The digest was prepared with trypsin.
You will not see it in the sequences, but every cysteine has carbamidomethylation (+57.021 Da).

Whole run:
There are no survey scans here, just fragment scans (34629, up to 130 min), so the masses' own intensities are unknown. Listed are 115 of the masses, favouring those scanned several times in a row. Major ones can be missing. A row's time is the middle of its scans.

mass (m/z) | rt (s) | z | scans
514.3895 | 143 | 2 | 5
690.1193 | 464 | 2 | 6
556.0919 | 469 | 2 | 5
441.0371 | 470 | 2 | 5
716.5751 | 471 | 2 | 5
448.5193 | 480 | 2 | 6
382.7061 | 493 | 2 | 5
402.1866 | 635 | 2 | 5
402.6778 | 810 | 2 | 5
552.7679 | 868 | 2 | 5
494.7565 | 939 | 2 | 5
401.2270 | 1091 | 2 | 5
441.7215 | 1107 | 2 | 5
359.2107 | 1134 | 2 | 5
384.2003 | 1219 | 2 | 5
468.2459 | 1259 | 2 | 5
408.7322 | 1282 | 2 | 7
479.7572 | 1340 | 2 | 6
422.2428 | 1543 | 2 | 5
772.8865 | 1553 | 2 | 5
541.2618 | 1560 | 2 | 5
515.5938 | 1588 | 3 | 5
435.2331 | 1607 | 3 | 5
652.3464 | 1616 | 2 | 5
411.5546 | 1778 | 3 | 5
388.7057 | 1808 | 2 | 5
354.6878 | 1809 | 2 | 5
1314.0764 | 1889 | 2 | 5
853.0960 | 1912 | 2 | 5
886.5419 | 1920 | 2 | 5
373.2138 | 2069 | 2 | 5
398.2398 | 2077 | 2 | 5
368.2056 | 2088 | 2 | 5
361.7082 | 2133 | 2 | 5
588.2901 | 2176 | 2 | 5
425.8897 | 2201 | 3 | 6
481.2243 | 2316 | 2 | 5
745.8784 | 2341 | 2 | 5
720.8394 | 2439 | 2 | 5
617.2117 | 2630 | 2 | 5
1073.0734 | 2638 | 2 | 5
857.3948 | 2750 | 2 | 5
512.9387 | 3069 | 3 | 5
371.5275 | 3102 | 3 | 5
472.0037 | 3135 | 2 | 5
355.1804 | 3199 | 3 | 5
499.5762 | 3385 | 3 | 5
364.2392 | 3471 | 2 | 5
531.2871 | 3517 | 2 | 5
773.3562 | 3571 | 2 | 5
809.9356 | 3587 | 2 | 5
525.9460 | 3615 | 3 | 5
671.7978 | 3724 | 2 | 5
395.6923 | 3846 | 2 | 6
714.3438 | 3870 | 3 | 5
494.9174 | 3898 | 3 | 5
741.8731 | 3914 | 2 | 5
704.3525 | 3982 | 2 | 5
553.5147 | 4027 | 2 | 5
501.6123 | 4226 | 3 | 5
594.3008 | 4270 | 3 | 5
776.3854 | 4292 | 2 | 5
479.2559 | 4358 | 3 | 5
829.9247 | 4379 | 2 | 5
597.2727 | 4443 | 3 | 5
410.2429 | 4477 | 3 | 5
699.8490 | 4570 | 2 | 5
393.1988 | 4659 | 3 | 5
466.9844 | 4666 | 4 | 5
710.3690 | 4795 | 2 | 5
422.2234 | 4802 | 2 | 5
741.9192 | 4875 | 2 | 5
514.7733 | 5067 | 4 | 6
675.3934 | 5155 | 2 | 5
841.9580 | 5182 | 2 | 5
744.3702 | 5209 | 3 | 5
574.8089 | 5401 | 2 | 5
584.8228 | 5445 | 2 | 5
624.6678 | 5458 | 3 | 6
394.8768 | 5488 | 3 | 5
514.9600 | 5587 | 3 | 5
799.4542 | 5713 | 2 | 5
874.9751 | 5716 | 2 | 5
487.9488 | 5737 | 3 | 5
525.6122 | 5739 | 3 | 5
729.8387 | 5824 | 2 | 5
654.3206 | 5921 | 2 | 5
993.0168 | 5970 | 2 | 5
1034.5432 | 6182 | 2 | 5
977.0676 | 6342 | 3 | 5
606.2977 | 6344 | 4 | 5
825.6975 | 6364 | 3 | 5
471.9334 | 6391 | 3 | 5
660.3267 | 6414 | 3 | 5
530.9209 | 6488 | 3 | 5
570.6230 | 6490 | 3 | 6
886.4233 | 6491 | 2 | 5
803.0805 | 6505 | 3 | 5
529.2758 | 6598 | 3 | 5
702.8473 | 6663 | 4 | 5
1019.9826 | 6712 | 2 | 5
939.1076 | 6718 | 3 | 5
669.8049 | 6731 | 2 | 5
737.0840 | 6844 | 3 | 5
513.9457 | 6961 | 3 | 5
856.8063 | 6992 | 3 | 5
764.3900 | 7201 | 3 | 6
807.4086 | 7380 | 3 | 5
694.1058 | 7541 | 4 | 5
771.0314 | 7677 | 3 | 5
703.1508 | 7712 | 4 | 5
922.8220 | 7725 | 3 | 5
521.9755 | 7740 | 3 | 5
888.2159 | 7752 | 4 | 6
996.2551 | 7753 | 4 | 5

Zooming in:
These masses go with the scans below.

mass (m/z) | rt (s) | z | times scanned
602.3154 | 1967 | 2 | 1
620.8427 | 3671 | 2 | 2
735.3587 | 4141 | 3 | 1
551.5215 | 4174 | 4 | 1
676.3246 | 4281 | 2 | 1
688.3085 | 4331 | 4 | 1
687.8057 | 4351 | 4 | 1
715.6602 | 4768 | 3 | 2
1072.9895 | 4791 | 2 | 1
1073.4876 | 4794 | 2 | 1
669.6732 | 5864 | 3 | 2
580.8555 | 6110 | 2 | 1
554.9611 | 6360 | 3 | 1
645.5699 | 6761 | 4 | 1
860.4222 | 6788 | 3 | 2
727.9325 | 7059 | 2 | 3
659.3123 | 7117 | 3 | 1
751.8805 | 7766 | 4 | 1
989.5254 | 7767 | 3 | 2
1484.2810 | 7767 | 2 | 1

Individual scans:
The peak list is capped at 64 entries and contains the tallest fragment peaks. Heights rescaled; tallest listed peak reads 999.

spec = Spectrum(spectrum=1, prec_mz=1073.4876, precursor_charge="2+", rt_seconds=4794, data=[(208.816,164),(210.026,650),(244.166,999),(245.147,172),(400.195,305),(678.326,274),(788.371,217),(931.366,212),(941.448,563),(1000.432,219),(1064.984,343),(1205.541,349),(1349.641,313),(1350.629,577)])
Peak annotations:
678.326	y6
400.195	b4
941.448	b10
1205.541	b12
Proposed sequence: RGADQIGGADYTFDCTGNVK at M+1
Chance of being right: 60%
Not ruled out: none

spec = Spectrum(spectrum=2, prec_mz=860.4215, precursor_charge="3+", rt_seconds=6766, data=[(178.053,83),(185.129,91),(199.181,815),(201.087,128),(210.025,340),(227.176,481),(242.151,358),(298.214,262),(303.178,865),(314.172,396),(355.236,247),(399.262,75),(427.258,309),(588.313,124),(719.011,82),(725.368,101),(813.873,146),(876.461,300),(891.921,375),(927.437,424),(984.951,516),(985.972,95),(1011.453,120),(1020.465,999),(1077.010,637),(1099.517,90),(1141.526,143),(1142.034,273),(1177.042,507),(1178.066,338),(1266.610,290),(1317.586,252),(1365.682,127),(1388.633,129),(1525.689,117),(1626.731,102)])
Peak annotations:
303.178	y2
588.313	y5
725.368	y6
1099.517	y10
1317.586	y12
1388.633	y13
1525.689	y14
1626.731	y15
813.873	y15(2+)
891.921	y17(2+)
927.437	y18(2+)
984.951	y19(2+)
1020.465	y20(2+)
1077.010	y21(2+)
1141.526	y22(2+)
1177.042	y23(2+)
227.176	b2
298.214	b3
427.258	b4
1011.453	y20-H2O(2+)
199.181	a2
399.262	a4
185.129	LA internal
201.087	AE internal
314.172	LAE internal
1142.034	y22(2+) iso1
Proposed sequence: LLAELADAGVTHASMEASSHGLDQR
Chance of being right: 99%
Not ruled out: none

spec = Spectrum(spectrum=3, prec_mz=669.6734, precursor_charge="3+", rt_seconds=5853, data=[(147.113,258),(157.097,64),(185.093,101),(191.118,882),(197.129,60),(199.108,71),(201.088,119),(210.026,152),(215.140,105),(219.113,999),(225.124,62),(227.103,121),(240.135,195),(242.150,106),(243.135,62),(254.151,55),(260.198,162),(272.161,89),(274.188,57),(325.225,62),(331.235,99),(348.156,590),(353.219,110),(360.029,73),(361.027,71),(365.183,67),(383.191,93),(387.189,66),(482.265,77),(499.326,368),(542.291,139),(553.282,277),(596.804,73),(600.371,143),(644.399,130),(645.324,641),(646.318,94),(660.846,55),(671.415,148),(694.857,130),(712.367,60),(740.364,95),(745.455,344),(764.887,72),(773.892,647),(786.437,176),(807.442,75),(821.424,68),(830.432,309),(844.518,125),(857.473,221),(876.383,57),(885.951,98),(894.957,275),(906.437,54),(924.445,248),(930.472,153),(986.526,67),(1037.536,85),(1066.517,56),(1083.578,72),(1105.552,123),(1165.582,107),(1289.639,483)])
Peak annotations: no assignments
Proposed sequence: unidentified

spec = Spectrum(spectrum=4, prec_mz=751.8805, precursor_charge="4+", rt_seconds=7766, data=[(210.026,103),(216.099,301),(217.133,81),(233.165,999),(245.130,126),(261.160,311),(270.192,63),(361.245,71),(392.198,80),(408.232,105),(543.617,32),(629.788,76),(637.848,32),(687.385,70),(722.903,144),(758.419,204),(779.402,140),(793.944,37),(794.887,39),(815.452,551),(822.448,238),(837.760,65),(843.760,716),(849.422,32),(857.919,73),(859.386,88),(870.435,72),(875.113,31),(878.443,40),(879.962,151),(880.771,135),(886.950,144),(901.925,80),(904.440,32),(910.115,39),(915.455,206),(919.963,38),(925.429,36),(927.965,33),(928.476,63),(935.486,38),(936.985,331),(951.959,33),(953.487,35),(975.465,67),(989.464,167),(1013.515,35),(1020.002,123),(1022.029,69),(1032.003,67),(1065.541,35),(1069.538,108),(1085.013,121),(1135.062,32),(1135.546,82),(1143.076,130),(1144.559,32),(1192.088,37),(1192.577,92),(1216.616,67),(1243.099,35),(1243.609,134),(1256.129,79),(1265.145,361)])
Peak annotations: no assignments
Proposed sequence: unassigned

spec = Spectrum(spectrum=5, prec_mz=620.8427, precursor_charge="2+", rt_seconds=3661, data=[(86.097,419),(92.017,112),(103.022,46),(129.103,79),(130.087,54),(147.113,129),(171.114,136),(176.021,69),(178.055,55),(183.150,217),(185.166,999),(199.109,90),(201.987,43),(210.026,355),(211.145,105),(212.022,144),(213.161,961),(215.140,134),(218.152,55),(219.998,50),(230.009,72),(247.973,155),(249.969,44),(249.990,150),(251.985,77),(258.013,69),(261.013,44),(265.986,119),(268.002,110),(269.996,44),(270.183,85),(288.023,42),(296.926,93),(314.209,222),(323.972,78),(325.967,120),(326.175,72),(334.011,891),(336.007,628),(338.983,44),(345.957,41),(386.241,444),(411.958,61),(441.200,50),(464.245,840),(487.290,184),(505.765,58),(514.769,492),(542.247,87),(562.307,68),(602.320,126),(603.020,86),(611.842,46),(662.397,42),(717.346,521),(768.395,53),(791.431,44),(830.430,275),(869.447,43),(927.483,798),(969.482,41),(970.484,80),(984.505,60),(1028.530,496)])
Peak annotations:
147.113	y1
218.152	y2
386.241	y4
487.290	y5
602.320	y6
717.346	y7
830.430	y8
927.483	y9
464.245	y9(2+)
1028.530	y10
514.769	y10(2+)
213.161	b2
314.209	b3
129.103	y1-H2O
130.087	y1-NH3
505.765	y10-H2O(2+)
562.307	y11-H2O(2+)
185.166	a2
611.842	precursor-H2O(2+)
171.114	TP-CO internal
183.150	PI-CO internal
199.109	TP internal
211.145	PI internal
215.140	IT internal
326.175	PID internal
441.200	PIDD internal
542.247	PIDDT internal
86.097	L/I immonium
Proposed sequence: VITPIDDTPAAK
Chance of being right: 99%
Not ruled out: none

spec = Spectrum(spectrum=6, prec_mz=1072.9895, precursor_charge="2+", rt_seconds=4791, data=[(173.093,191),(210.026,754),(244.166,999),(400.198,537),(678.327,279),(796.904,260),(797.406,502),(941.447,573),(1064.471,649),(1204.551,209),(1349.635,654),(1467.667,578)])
Peak annotations:
678.327	y6
1204.551	y10
400.198	b4
941.447	b10
1467.667	b14
1064.471	precursor-NH3(2+)
Proposed sequence: RGADQIGGADYTFDCTGNVK
Chance of being right: 60%
Not ruled out: none

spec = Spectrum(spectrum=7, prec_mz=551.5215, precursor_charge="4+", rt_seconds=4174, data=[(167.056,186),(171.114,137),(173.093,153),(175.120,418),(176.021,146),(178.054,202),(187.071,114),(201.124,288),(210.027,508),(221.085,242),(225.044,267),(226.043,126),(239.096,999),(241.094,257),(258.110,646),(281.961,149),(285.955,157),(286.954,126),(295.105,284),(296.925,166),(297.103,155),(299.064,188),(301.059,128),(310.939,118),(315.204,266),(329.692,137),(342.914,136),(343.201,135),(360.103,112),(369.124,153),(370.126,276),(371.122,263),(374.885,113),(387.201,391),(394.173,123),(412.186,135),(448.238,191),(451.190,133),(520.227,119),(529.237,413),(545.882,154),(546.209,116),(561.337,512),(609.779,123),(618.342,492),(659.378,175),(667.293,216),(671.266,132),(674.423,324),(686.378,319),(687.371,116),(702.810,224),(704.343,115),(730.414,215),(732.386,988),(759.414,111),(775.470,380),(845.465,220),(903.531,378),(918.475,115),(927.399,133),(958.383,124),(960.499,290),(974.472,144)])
Peak annotations:
659.378	y6
730.414	y7
974.472	y9
609.779	y11(2+)
667.293	y12(2+)
702.810	y13(2+)
315.204	b3
686.378	b6
201.124	y2-NH3
Proposed sequence: VSKEELLADDEDEASEKPAK
Chance of being right: 90%
Not ruled out: none
Probable co-eluting peptide: EAGATLSVLSR (2+), giving y1 175.120, b3 258.110, y5 561.337, y6 674.423, y7 775.470, y9 903.531

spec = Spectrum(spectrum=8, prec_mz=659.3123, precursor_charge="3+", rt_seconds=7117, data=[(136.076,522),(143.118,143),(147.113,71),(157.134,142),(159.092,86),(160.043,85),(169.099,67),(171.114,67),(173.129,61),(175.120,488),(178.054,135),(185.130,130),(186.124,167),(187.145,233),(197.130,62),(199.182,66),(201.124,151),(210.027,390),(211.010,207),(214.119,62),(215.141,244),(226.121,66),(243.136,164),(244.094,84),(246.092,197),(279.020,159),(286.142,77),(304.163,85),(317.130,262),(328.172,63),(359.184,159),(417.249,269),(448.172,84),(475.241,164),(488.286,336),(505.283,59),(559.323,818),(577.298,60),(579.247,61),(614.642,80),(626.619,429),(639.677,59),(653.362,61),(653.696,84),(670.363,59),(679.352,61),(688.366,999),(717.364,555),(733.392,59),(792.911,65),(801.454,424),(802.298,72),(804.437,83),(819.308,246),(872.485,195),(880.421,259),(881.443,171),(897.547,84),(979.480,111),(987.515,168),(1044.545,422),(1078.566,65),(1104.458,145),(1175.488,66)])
Peak annotations:
175.120	y1
304.163	y2
417.249	y3
488.286	y4
559.323	y5
688.366	y6
801.454	y7
872.485	y8
987.515	y9
1044.545	y10
246.092	b2
317.130	b3
448.172	b4
1104.458	b10
1175.488	b11
802.298	b7-NH3
143.118	LG-CO internal
157.134	AL-CO internal
171.114	LG internal
185.130	AL internal
243.136	EL internal
244.094	GDA internal
286.142	LGD internal
Proposed sequence: MNAMNQELGDALEAAIER
Chance of being right: 99%
Not ruled out: none
Probable co-eluting peptide: LTNVIDKLVVYPDNMLK (3+), giving y1 147.113, b2 215.141, y4 505.283, y6 717.364, b8 897.547, y9 1078.566

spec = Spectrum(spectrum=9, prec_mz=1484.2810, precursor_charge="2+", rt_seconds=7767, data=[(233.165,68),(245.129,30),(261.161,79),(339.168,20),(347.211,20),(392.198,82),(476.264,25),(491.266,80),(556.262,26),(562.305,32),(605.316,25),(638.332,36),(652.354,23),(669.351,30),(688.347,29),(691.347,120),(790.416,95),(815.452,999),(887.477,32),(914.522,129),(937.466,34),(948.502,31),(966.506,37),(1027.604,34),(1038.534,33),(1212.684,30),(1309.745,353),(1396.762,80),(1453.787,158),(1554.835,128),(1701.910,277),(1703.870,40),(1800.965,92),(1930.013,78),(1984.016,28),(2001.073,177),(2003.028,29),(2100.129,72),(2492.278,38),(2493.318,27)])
Peak annotations:
476.264	y4
605.316	y5
815.452	y7
914.522	y8
1027.604	y9
1212.684	y11
1309.745	y12
1396.762	y13
1453.787	y14
1554.835	y15
1701.910	y16
1800.965	y17
1930.013	y18
2001.073	y19
2100.129	y20
261.161	b2
966.506	b8
1984.016	y19-NH3
948.502	b8-H2O
233.165	a2
245.129	PF internal
392.198	PFF internal
491.266	PFFV internal
556.262	PLEDT internal
562.305	PFFVA internal
669.351	PLEDTI internal
691.347	PFFVAE internal
Proposed sequence: FLSQPFFVAEVFTGSPGQLVPLEDTIK at M+1
Chance of being right: 99%
Not ruled out: none

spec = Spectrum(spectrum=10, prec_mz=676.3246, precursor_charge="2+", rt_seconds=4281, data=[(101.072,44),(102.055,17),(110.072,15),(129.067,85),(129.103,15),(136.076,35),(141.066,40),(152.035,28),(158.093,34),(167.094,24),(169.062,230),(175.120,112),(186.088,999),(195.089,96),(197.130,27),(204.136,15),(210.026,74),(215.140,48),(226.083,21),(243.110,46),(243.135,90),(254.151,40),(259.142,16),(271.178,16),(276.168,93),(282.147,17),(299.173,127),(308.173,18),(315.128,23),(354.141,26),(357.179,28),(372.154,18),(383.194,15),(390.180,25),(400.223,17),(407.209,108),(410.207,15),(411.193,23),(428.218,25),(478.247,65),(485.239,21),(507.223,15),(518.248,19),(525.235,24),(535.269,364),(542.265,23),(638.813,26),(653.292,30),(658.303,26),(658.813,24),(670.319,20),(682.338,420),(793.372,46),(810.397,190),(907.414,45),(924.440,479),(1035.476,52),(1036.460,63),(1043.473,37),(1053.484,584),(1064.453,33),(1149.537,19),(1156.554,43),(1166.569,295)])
Peak annotations:
175.120	y1
276.168	y2
407.209	y3
478.247	y4
535.269	y5
682.338	y6
810.397	y7
924.440	y8
1053.484	y9
1166.569	y10
186.088	b2
299.173	b3
428.218	b4
542.265	b5
670.319	b6
259.142	y2-NH3
390.180	y3-NH3
793.372	y7-NH3
907.414	y8-NH3
1035.476	y9-H2O
1036.460	y9-NH3
1149.537	y10-NH3
638.813	y11-H2O(2+)
169.062	b2-NH3
282.147	b3-NH3
410.207	b4-H2O
411.193	b4-NH3
525.235	b5-NH3
653.292	b6-NH3
158.093	a2
271.178	a3
400.223	a4
129.067	GA internal
215.140	IE-CO internal
243.110	NQ internal
243.135	IE internal
354.141	ENQ-H2O internal
357.179	IEN internal
372.154	ENQ internal
485.239	QIEN internal
101.072	Q immonium
102.055	E immonium
Proposed sequence: GQIENQFGAMTR
Chance of being right: 99%
Not ruled out: none

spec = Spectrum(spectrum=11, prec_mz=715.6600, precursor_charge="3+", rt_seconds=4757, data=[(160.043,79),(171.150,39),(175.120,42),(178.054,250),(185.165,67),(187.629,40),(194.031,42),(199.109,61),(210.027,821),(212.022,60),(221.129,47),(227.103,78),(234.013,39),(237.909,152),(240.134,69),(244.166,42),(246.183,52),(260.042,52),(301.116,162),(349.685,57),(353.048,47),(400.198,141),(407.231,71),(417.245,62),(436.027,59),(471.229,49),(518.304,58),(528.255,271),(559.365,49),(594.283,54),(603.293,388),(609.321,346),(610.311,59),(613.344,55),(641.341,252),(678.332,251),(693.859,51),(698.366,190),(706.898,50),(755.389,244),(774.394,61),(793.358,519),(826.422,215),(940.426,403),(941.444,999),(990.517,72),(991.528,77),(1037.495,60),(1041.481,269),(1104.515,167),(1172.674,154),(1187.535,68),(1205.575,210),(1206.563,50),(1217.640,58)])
Peak annotations:
246.183	y2
417.245	y4
518.304	y5
678.332	y6
793.358	y7
940.426	y8
1041.481	y9
400.198	b4
528.255	b5
641.341	b6
698.366	b7
349.685	b7(2+)
755.389	b8
826.422	b9
941.444	b10
471.229	b10(2+)
1104.515	b11
1205.575	b12
603.293	b12(2+)
1187.535	b12-H2O
594.283	b12-H2O(2+)
613.344	a6
301.116	GGAD internal
Proposed sequence: RGADQIGGADYTFDCTGNVK
Chance of being right: 99%
Not ruled out: none

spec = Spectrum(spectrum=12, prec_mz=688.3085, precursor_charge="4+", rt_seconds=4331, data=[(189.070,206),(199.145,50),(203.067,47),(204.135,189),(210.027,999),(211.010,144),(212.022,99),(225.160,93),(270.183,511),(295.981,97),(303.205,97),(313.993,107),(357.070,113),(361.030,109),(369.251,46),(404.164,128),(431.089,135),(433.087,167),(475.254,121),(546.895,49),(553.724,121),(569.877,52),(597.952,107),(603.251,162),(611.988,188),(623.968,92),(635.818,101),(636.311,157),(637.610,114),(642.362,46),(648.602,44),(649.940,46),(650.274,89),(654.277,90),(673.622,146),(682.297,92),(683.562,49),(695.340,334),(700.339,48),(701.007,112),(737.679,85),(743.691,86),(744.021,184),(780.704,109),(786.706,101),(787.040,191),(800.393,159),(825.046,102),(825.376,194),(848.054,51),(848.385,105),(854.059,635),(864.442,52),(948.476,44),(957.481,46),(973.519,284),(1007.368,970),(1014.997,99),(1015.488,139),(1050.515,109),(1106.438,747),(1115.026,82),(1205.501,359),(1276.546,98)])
Peak annotations:
635.818	y11(2+)
700.339	y12(2+)
800.393	y14(2+)
864.442	y15(2+)
957.481	y17(2+)
1014.997	y18(2+)
1050.515	y19(2+)
1115.026	y20(2+)
743.691	y20(3+)
786.706	y21(3+)
825.046	y22(3+)
854.059	y23(3+)
189.070	b2
948.476	y17-H2O(2+)
683.562	precursor-NH3(4+)
744.021	y20(3+) iso1
787.040	y21(3+) iso1
825.376	y22(3+) iso1
Proposed sequence: GMSDEEADDAKTVEHRNDEAVNSTK at M+2
Chance of being right: 90%
Not ruled out: none

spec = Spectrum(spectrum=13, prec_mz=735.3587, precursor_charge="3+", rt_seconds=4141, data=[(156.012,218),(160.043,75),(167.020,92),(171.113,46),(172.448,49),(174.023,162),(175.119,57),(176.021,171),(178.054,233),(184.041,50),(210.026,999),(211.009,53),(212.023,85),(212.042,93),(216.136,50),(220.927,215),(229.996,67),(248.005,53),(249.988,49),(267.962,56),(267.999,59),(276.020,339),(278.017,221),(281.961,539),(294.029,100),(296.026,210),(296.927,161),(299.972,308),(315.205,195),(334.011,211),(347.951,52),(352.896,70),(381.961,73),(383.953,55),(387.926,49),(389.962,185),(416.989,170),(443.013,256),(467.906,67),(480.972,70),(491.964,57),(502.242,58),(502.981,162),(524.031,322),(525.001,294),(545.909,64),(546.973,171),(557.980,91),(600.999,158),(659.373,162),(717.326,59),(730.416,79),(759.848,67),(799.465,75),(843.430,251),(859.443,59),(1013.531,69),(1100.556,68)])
Peak annotations:
659.373	y6
730.416	y7
315.205	b3
799.465	b7
1100.556	b10
Proposed sequence: VSKEELLADDEDEASEKPAK at M+1
Chance of being right: 90%
Not ruled out: none

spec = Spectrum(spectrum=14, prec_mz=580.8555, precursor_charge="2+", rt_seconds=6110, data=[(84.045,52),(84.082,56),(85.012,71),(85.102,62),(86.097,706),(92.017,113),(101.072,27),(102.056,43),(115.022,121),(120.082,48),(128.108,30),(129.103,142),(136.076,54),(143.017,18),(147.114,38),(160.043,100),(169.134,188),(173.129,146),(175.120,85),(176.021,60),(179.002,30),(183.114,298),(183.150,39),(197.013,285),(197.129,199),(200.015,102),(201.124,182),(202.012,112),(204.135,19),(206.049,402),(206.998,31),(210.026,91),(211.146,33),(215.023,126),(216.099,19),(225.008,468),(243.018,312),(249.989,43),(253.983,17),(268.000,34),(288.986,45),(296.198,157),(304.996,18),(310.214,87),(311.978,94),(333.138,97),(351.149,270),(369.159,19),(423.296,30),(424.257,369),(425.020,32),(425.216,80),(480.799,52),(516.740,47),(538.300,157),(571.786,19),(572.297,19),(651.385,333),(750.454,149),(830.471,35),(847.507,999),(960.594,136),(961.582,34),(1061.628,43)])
Peak annotations:
175.120	y1
425.216	y3
538.300	y4
651.385	y5
750.454	y6
847.507	y7
424.257	y7(2+)
960.594	y8
480.799	y8(2+)
201.124	b2
183.114	b2-H2O
296.198	b3-H2O
173.129	a2
169.134	PV-CO internal
183.150	LP-CO internal
197.129	PV internal
211.146	LP internal
310.214	LPV internal
423.296	LPVI internal
86.097	L/I immonium
136.076	Y immonium
Proposed sequence: VTLPVILSYR
Chance of being right: 99%
Not ruled out: none

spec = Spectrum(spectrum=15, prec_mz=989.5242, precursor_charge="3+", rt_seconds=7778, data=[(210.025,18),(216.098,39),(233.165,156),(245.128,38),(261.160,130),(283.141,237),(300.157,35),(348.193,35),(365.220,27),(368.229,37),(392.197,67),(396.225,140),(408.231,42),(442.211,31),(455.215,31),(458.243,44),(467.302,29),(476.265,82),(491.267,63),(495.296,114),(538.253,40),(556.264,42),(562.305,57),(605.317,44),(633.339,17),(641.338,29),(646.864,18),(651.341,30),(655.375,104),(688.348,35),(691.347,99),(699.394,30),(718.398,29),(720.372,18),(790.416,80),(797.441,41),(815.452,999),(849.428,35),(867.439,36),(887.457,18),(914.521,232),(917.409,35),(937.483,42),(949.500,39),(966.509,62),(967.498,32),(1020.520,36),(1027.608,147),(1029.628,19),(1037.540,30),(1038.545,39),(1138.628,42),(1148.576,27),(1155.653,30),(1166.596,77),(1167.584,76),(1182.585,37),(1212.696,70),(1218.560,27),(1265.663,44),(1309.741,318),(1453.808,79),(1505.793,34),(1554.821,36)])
Peak annotations:
476.265	y4
605.317	y5
718.398	y6
815.452	y7
408.231	y7(2+)
914.521	y8
1027.608	y9
1155.653	y10
1212.696	y11
1309.741	y12
655.375	y12(2+)
1453.808	y14
1554.821	y15
261.160	b2
348.193	b3
720.372	b6
867.439	b7
966.509	b8
1037.540	b9
1166.596	b10
1265.663	b11
797.441	y7-H2O
1138.628	y10-NH3
646.864	y12-NH3(2+)
458.243	b4-H2O
849.428	b7-H2O
949.500	b8-NH3
1020.520	b9-NH3
1148.576	b10-H2O
233.165	a2
216.098	SQ internal
245.128	PF internal
283.141	PGQ internal
300.157	VAE internal
392.197	PFF internal
396.225	PGQL internal
455.215	PLED internal
491.267	PFFV internal
495.296	PGQLV internal
556.264	PLEDT internal
562.305	PFFVA internal
691.347	PFFVAE internal
1038.545	b9 iso1
Proposed sequence: FLSQPFFVAEVFTGSPGQLVPLEDTIK
Chance of being right: 99%
Not ruled out: none

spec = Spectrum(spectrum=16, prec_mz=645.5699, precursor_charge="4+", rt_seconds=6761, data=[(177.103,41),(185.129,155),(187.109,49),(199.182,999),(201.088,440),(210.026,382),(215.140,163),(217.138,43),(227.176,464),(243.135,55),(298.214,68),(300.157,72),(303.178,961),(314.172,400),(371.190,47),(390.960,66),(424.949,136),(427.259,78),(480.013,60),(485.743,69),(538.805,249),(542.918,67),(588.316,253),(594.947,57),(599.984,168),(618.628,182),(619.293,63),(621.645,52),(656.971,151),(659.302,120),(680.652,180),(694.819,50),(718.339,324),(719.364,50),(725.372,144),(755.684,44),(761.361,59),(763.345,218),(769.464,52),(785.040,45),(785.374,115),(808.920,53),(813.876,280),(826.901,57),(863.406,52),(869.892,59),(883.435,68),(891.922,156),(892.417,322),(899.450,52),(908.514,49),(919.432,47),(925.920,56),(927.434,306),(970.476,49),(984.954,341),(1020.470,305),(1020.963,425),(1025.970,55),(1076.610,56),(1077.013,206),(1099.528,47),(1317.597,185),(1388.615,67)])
The same neutral mass as scan 2, in a different charge state and at about the same time. Shared peaks include that scan's y12, y13, y15(2+), y17(2+), y18(2+), y19(2+), y20(2+) and y21(2+).
Peak annotations:
303.178	y2
588.316	y5
725.372	y6
899.450	y8
970.476	y9
485.743	y9(2+)
1099.528	y10
1317.597	y12
659.302	y12(2+)
1388.615	y13
694.819	y13(2+)
763.345	y14(2+)
813.876	y15(2+)
542.918	y15(3+)
863.406	y16(2+)
891.922	y17(2+)
594.947	y17(3+)
927.434	y18(2+)
618.628	y18(3+)
984.954	y19(2+)
656.971	y19(3+)
1020.470	y20(2+)
680.652	y20(3+)
1077.013	y21(2+)
718.339	y21(3+)
761.361	y22(3+)
785.040	y23(3+)
227.176	b2
298.214	b3
427.259	b4
199.182	a2
185.129	LA internal
201.088	AE internal
215.140	EL-CO internal
243.135	EL internal
300.157	LAD internal
314.172	LAE internal
785.374	y23(3+) iso1
892.417	y17(2+) iso1
1020.963	y20(2+) iso1
Proposed sequence: LLAELADAGVTHASMEASSHGLDQR
Chance of being right: 99%
Not ruled out: none

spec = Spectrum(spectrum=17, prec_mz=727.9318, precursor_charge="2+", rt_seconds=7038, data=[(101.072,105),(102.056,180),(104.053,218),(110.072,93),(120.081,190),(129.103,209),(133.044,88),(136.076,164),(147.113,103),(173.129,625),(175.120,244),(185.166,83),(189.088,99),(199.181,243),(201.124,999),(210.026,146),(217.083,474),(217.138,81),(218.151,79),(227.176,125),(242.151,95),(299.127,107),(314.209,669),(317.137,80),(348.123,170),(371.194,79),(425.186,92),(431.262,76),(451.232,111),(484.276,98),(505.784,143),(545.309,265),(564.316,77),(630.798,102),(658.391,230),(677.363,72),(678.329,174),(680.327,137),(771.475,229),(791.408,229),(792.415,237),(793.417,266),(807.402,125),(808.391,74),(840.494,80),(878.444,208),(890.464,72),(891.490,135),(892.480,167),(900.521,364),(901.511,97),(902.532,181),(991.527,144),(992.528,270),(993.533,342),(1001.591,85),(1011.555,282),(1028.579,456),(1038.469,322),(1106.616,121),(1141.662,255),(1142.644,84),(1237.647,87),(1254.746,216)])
Peak annotations:
147.113	y1
218.151	y2
431.262	y4
545.309	y5
658.391	y6
771.475	y7
900.521	y8
1028.579	y9
1141.662	y10
1254.746	y11
201.124	b2
314.209	b3
129.103	y1-H2O
1011.555	y9-NH3
505.784	y9-H2O(2+)
173.129	a2
199.181	LI-CO internal
227.176	LI internal
242.151	IQ internal
371.194	IQE internal
484.276	LIQE internal
101.072	Q immonium
102.056	E immonium
Proposed sequence: TVLIQELINNVAK
Chance of being right: 99%
Not ruled out: none
Probable co-eluting peptide: SEMLTVLSEMGVR (2+), giving y1 175.120, b2 217.083, b3 348.123, y6 678.329, y7 791.408, y9 991.527

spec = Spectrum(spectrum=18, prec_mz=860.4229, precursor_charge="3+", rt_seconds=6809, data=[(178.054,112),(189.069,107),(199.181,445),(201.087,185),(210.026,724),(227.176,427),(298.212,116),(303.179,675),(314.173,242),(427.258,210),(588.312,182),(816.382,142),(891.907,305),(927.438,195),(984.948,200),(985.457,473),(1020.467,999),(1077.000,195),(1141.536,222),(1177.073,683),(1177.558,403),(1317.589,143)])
Same neutral mass as scan 16, at another charge. Recurring here: that scan's y2, y5, y12, y17(2+), y18(2+), y19(2+), y20(2+) and y21(2+).
Peak annotations:
303.179	y2
588.312	y5
1317.589	y12
891.907	y17(2+)
927.438	y18(2+)
984.948	y19(2+)
1020.467	y20(2+)
1077.000	y21(2+)
1141.536	y22(2+)
227.176	b2
298.212	b3
427.258	b4
199.181	a2
201.087	AE internal
314.173	LAE internal
Proposed sequence: LLAELADAGVTHASMEASSHGLDQR
Chance of being right: 90%
Not ruled out: none

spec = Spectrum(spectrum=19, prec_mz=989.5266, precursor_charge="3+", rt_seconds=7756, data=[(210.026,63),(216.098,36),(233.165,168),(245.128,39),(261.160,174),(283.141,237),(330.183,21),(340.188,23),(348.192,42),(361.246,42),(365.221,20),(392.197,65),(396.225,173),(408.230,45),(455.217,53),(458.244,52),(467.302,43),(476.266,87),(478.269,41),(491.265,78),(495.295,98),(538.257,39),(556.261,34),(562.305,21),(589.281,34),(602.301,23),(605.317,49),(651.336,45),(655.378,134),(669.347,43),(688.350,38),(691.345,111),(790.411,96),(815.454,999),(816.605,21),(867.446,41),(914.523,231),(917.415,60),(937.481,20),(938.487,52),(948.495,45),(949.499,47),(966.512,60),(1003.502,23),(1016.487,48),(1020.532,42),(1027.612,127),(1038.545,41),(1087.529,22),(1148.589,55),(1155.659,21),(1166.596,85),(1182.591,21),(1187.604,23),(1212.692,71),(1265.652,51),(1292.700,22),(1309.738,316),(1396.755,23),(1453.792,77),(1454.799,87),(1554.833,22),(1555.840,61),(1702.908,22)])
Same precursor as scan 15 and at about the same time. Recurring here: that scan's y8, y9, y10, y11, y12, y12(2+), y14 and y15.
Peak annotations:
361.246	y3
476.266	y4
605.317	y5
815.454	y7
408.230	y7(2+)
914.523	y8
1027.612	y9
1155.659	y10
1212.692	y11
1309.738	y12
655.378	y12(2+)
1396.755	y13
1453.792	y14
1554.833	y15
261.160	b2
348.192	b3
867.446	b7
966.512	b8
1166.596	b10
1265.652	b11
1292.700	y12-NH3
330.183	b3-H2O
458.244	b4-H2O
948.495	b8-H2O
949.499	b8-NH3
1020.532	b9-NH3
1148.589	b10-H2O
233.165	a2
216.098	SQ internal
245.128	PF internal
283.141	PGQ internal
340.188	PLE internal
392.197	PFF internal
396.225	PGQL internal
455.217	PLED internal
491.265	PFFV internal
495.295	PGQLV internal
556.261	PLEDT internal
562.305	PFFVA internal
669.347	PLEDTI internal
691.345	PFFVAE internal
1454.799	y14 iso1
Proposed sequence: FLSQPFFVAEVFTGSPGQLVPLEDTIK
Chance of being right: 99%
Not ruled out: none

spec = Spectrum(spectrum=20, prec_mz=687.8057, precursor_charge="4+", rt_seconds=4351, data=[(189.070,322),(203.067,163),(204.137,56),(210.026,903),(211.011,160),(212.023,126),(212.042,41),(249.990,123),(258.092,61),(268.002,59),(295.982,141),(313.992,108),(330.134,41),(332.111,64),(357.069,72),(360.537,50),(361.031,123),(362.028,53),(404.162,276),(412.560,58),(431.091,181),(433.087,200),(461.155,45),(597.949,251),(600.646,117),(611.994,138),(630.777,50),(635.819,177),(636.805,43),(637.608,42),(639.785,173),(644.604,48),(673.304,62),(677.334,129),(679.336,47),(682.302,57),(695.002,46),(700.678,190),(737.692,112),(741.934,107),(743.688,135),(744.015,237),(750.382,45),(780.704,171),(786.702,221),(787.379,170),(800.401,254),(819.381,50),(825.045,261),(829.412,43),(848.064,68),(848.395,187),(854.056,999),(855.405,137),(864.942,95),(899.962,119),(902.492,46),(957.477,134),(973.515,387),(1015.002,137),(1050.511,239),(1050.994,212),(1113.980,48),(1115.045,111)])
Peak annotations:
635.819	y11(2+)
800.401	y14(2+)
899.962	y16(2+)
957.477	y17(2+)
1015.002	y18(2+)
1050.511	y19(2+)
700.678	y19(3+)
1115.045	y20(2+)
743.688	y20(3+)
786.702	y21(3+)
825.045	y22(3+)
854.056	y23(3+)
189.070	b2
258.092	b3-H2O
330.134	EEA internal
332.111	SDE internal
461.155	SDEE internal
Proposed sequence: GMSDEEADDAKTVEHRNDEAVNSTK
Chance of being right: 90%
Not ruled out: none

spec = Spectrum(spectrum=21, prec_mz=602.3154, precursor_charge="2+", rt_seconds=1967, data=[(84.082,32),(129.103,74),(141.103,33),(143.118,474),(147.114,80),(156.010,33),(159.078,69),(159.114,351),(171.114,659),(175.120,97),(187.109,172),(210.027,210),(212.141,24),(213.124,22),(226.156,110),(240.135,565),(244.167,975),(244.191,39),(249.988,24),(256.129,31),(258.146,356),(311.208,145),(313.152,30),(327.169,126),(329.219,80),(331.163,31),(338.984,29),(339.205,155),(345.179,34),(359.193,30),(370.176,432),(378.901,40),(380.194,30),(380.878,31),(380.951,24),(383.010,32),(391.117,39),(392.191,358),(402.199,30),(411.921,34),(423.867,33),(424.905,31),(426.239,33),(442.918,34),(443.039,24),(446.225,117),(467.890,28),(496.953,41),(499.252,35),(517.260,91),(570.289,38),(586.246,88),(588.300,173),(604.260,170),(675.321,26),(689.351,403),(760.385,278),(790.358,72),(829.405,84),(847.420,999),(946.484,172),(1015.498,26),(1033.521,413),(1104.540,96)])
Peak annotations:
147.114	y1
244.167	y2
359.193	y3
446.225	y4
517.260	y5
588.300	y6
689.351	y7
345.179	y7(2+)
760.385	y8
847.420	y9
946.484	y10
1033.521	y11
171.114	b2
258.146	b3
129.103	y1-H2O
226.156	y2-H2O
499.252	y5-H2O
570.289	y6-H2O
829.405	y9-H2O
1015.498	y11-H2O
240.135	b3-H2O
339.205	b4-H2O
426.239	b5-H2O
143.118	a2
159.078	AS internal
159.114	SV-CO internal
187.109	SV internal
331.163	SATA internal
84.082	K-NH3 immonium
Proposed sequence: VASVSATAASDPK
Chance of being right: 99%
Not ruled out: none

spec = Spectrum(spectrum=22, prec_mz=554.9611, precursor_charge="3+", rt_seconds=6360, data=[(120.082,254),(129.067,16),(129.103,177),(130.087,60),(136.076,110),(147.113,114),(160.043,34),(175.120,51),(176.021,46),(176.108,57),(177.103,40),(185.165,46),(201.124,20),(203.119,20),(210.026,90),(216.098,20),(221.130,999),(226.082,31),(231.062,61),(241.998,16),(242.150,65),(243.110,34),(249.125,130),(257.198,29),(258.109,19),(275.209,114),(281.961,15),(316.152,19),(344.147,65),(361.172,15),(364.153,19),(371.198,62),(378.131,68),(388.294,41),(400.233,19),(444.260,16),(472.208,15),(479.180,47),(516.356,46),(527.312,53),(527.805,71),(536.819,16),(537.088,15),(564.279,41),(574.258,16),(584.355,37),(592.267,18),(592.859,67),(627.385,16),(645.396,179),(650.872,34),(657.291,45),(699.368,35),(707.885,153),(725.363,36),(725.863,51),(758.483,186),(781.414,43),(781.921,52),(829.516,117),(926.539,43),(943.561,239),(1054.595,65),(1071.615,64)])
Peak annotations:
147.113	y1
275.209	y2
388.294	y3
516.356	y4
645.396	y5
758.483	y6
829.516	y7
943.561	y8
1071.615	y9
592.859	y10(2+)
707.885	y12(2+)
781.414	y13(2+)
249.125	b2
364.153	b3
479.180	b4
592.267	b5
129.103	y1-H2O
130.087	y1-NH3
257.198	y2-H2O
627.385	y5-H2O
926.539	y8-NH3
1054.595	y9-NH3
527.312	y9-H2O(2+)
527.805	y9-NH3(2+)
699.368	y12-NH3(2+)
574.258	b5-H2O
221.130	a2
231.062	DD internal
242.150	LQ internal
243.110	QN internal
258.109	EQ internal
344.147	DDL internal
371.198	IEQ internal
378.131	FDD internal
472.208	DDLQ internal
120.082	F immonium
781.921	y13(2+) iso1
Proposed sequence: TFDDLQNAIEQIKK
Chance of being right: 99%
Not ruled out: none

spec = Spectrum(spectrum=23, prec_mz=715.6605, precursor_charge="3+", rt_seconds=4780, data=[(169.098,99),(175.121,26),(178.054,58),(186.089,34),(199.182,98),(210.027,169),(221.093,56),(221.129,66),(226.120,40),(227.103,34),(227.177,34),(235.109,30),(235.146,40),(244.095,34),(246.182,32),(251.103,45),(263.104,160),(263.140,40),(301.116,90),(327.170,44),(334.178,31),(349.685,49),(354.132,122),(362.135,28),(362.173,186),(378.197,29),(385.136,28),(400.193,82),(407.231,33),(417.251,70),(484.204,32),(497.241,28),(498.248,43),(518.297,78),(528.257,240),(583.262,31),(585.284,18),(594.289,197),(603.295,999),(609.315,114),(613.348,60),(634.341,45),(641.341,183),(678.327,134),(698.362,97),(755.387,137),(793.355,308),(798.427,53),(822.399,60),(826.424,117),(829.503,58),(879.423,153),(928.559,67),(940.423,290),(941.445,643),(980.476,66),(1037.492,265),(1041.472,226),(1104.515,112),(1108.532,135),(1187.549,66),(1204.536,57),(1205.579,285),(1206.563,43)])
Same precursor as scan 11 and at about the same time. Shared peaks include that scan's b11, y2, y4, y5, y6, y7, y8 and y9.
Peak annotations:
246.182	y2
417.251	y4
518.297	y5
678.327	y6
793.355	y7
940.423	y8
1041.472	y9
1204.536	y10
400.193	b4
528.257	b5
641.341	b6
698.362	b7
349.685	b7(2+)
755.387	b8
378.197	b8(2+)
826.424	b9
941.445	b10
1104.515	b11
1187.549	b12-H2O
613.348	a6
186.089	GGA internal
235.109	FD-CO internal
244.095	DQ internal
263.104	FD internal
301.116	GGAD internal
Proposed sequence: RGADQIGGADYTFDCTGNVK
Chance of being right: 99%
Not ruled out: none
Probable co-eluting peptide: LIPAGTGGMMSQIR (2+), giving y1 175.121, b2 227.177, y5 634.341, b9 798.427, y7 822.399, y8 879.423, y9 980.476, y10 1037.492, y11 1108.532, y12 1205.579

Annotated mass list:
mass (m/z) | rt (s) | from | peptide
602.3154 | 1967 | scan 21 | VASVSATAASDPK
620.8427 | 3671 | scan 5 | VITPIDDTPAAK
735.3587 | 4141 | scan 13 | VSKEELLADDEDEASEKPAK at M+1
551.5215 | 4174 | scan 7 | VSKEELLADDEDEASEKPAK
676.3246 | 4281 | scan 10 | GQIENQFGAMTR
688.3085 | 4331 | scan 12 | GMSDEEADDAKTVEHRNDEAVNSTK at M+2
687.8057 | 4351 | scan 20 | GMSDEEADDAKTVEHRNDEAVNSTK
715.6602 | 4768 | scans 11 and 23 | RGADQIGGADYTFDCTGNVK
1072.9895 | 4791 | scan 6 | RGADQIGGADYTFDCTGNVK (uncertain)
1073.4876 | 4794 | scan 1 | RGADQIGGADYTFDCTGNVK at M+1 (uncertain)
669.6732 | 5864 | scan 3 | unknown
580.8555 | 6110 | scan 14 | VTLPVILSYR
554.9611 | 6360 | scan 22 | TFDDLQNAIEQIKK
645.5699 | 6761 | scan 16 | LLAELADAGVTHASMEASSHGLDQR
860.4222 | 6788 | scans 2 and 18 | LLAELADAGVTHASMEASSHGLDQR
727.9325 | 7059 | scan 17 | TVLIQELINNVAK
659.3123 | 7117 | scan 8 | MNAMNQELGDALEAAIER
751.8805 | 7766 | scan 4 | unknown
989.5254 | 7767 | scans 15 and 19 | FLSQPFFVAEVFTGSPGQLVPLEDTIK
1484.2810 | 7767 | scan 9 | FLSQPFFVAEVFTGSPGQLVPLEDTIK at M+1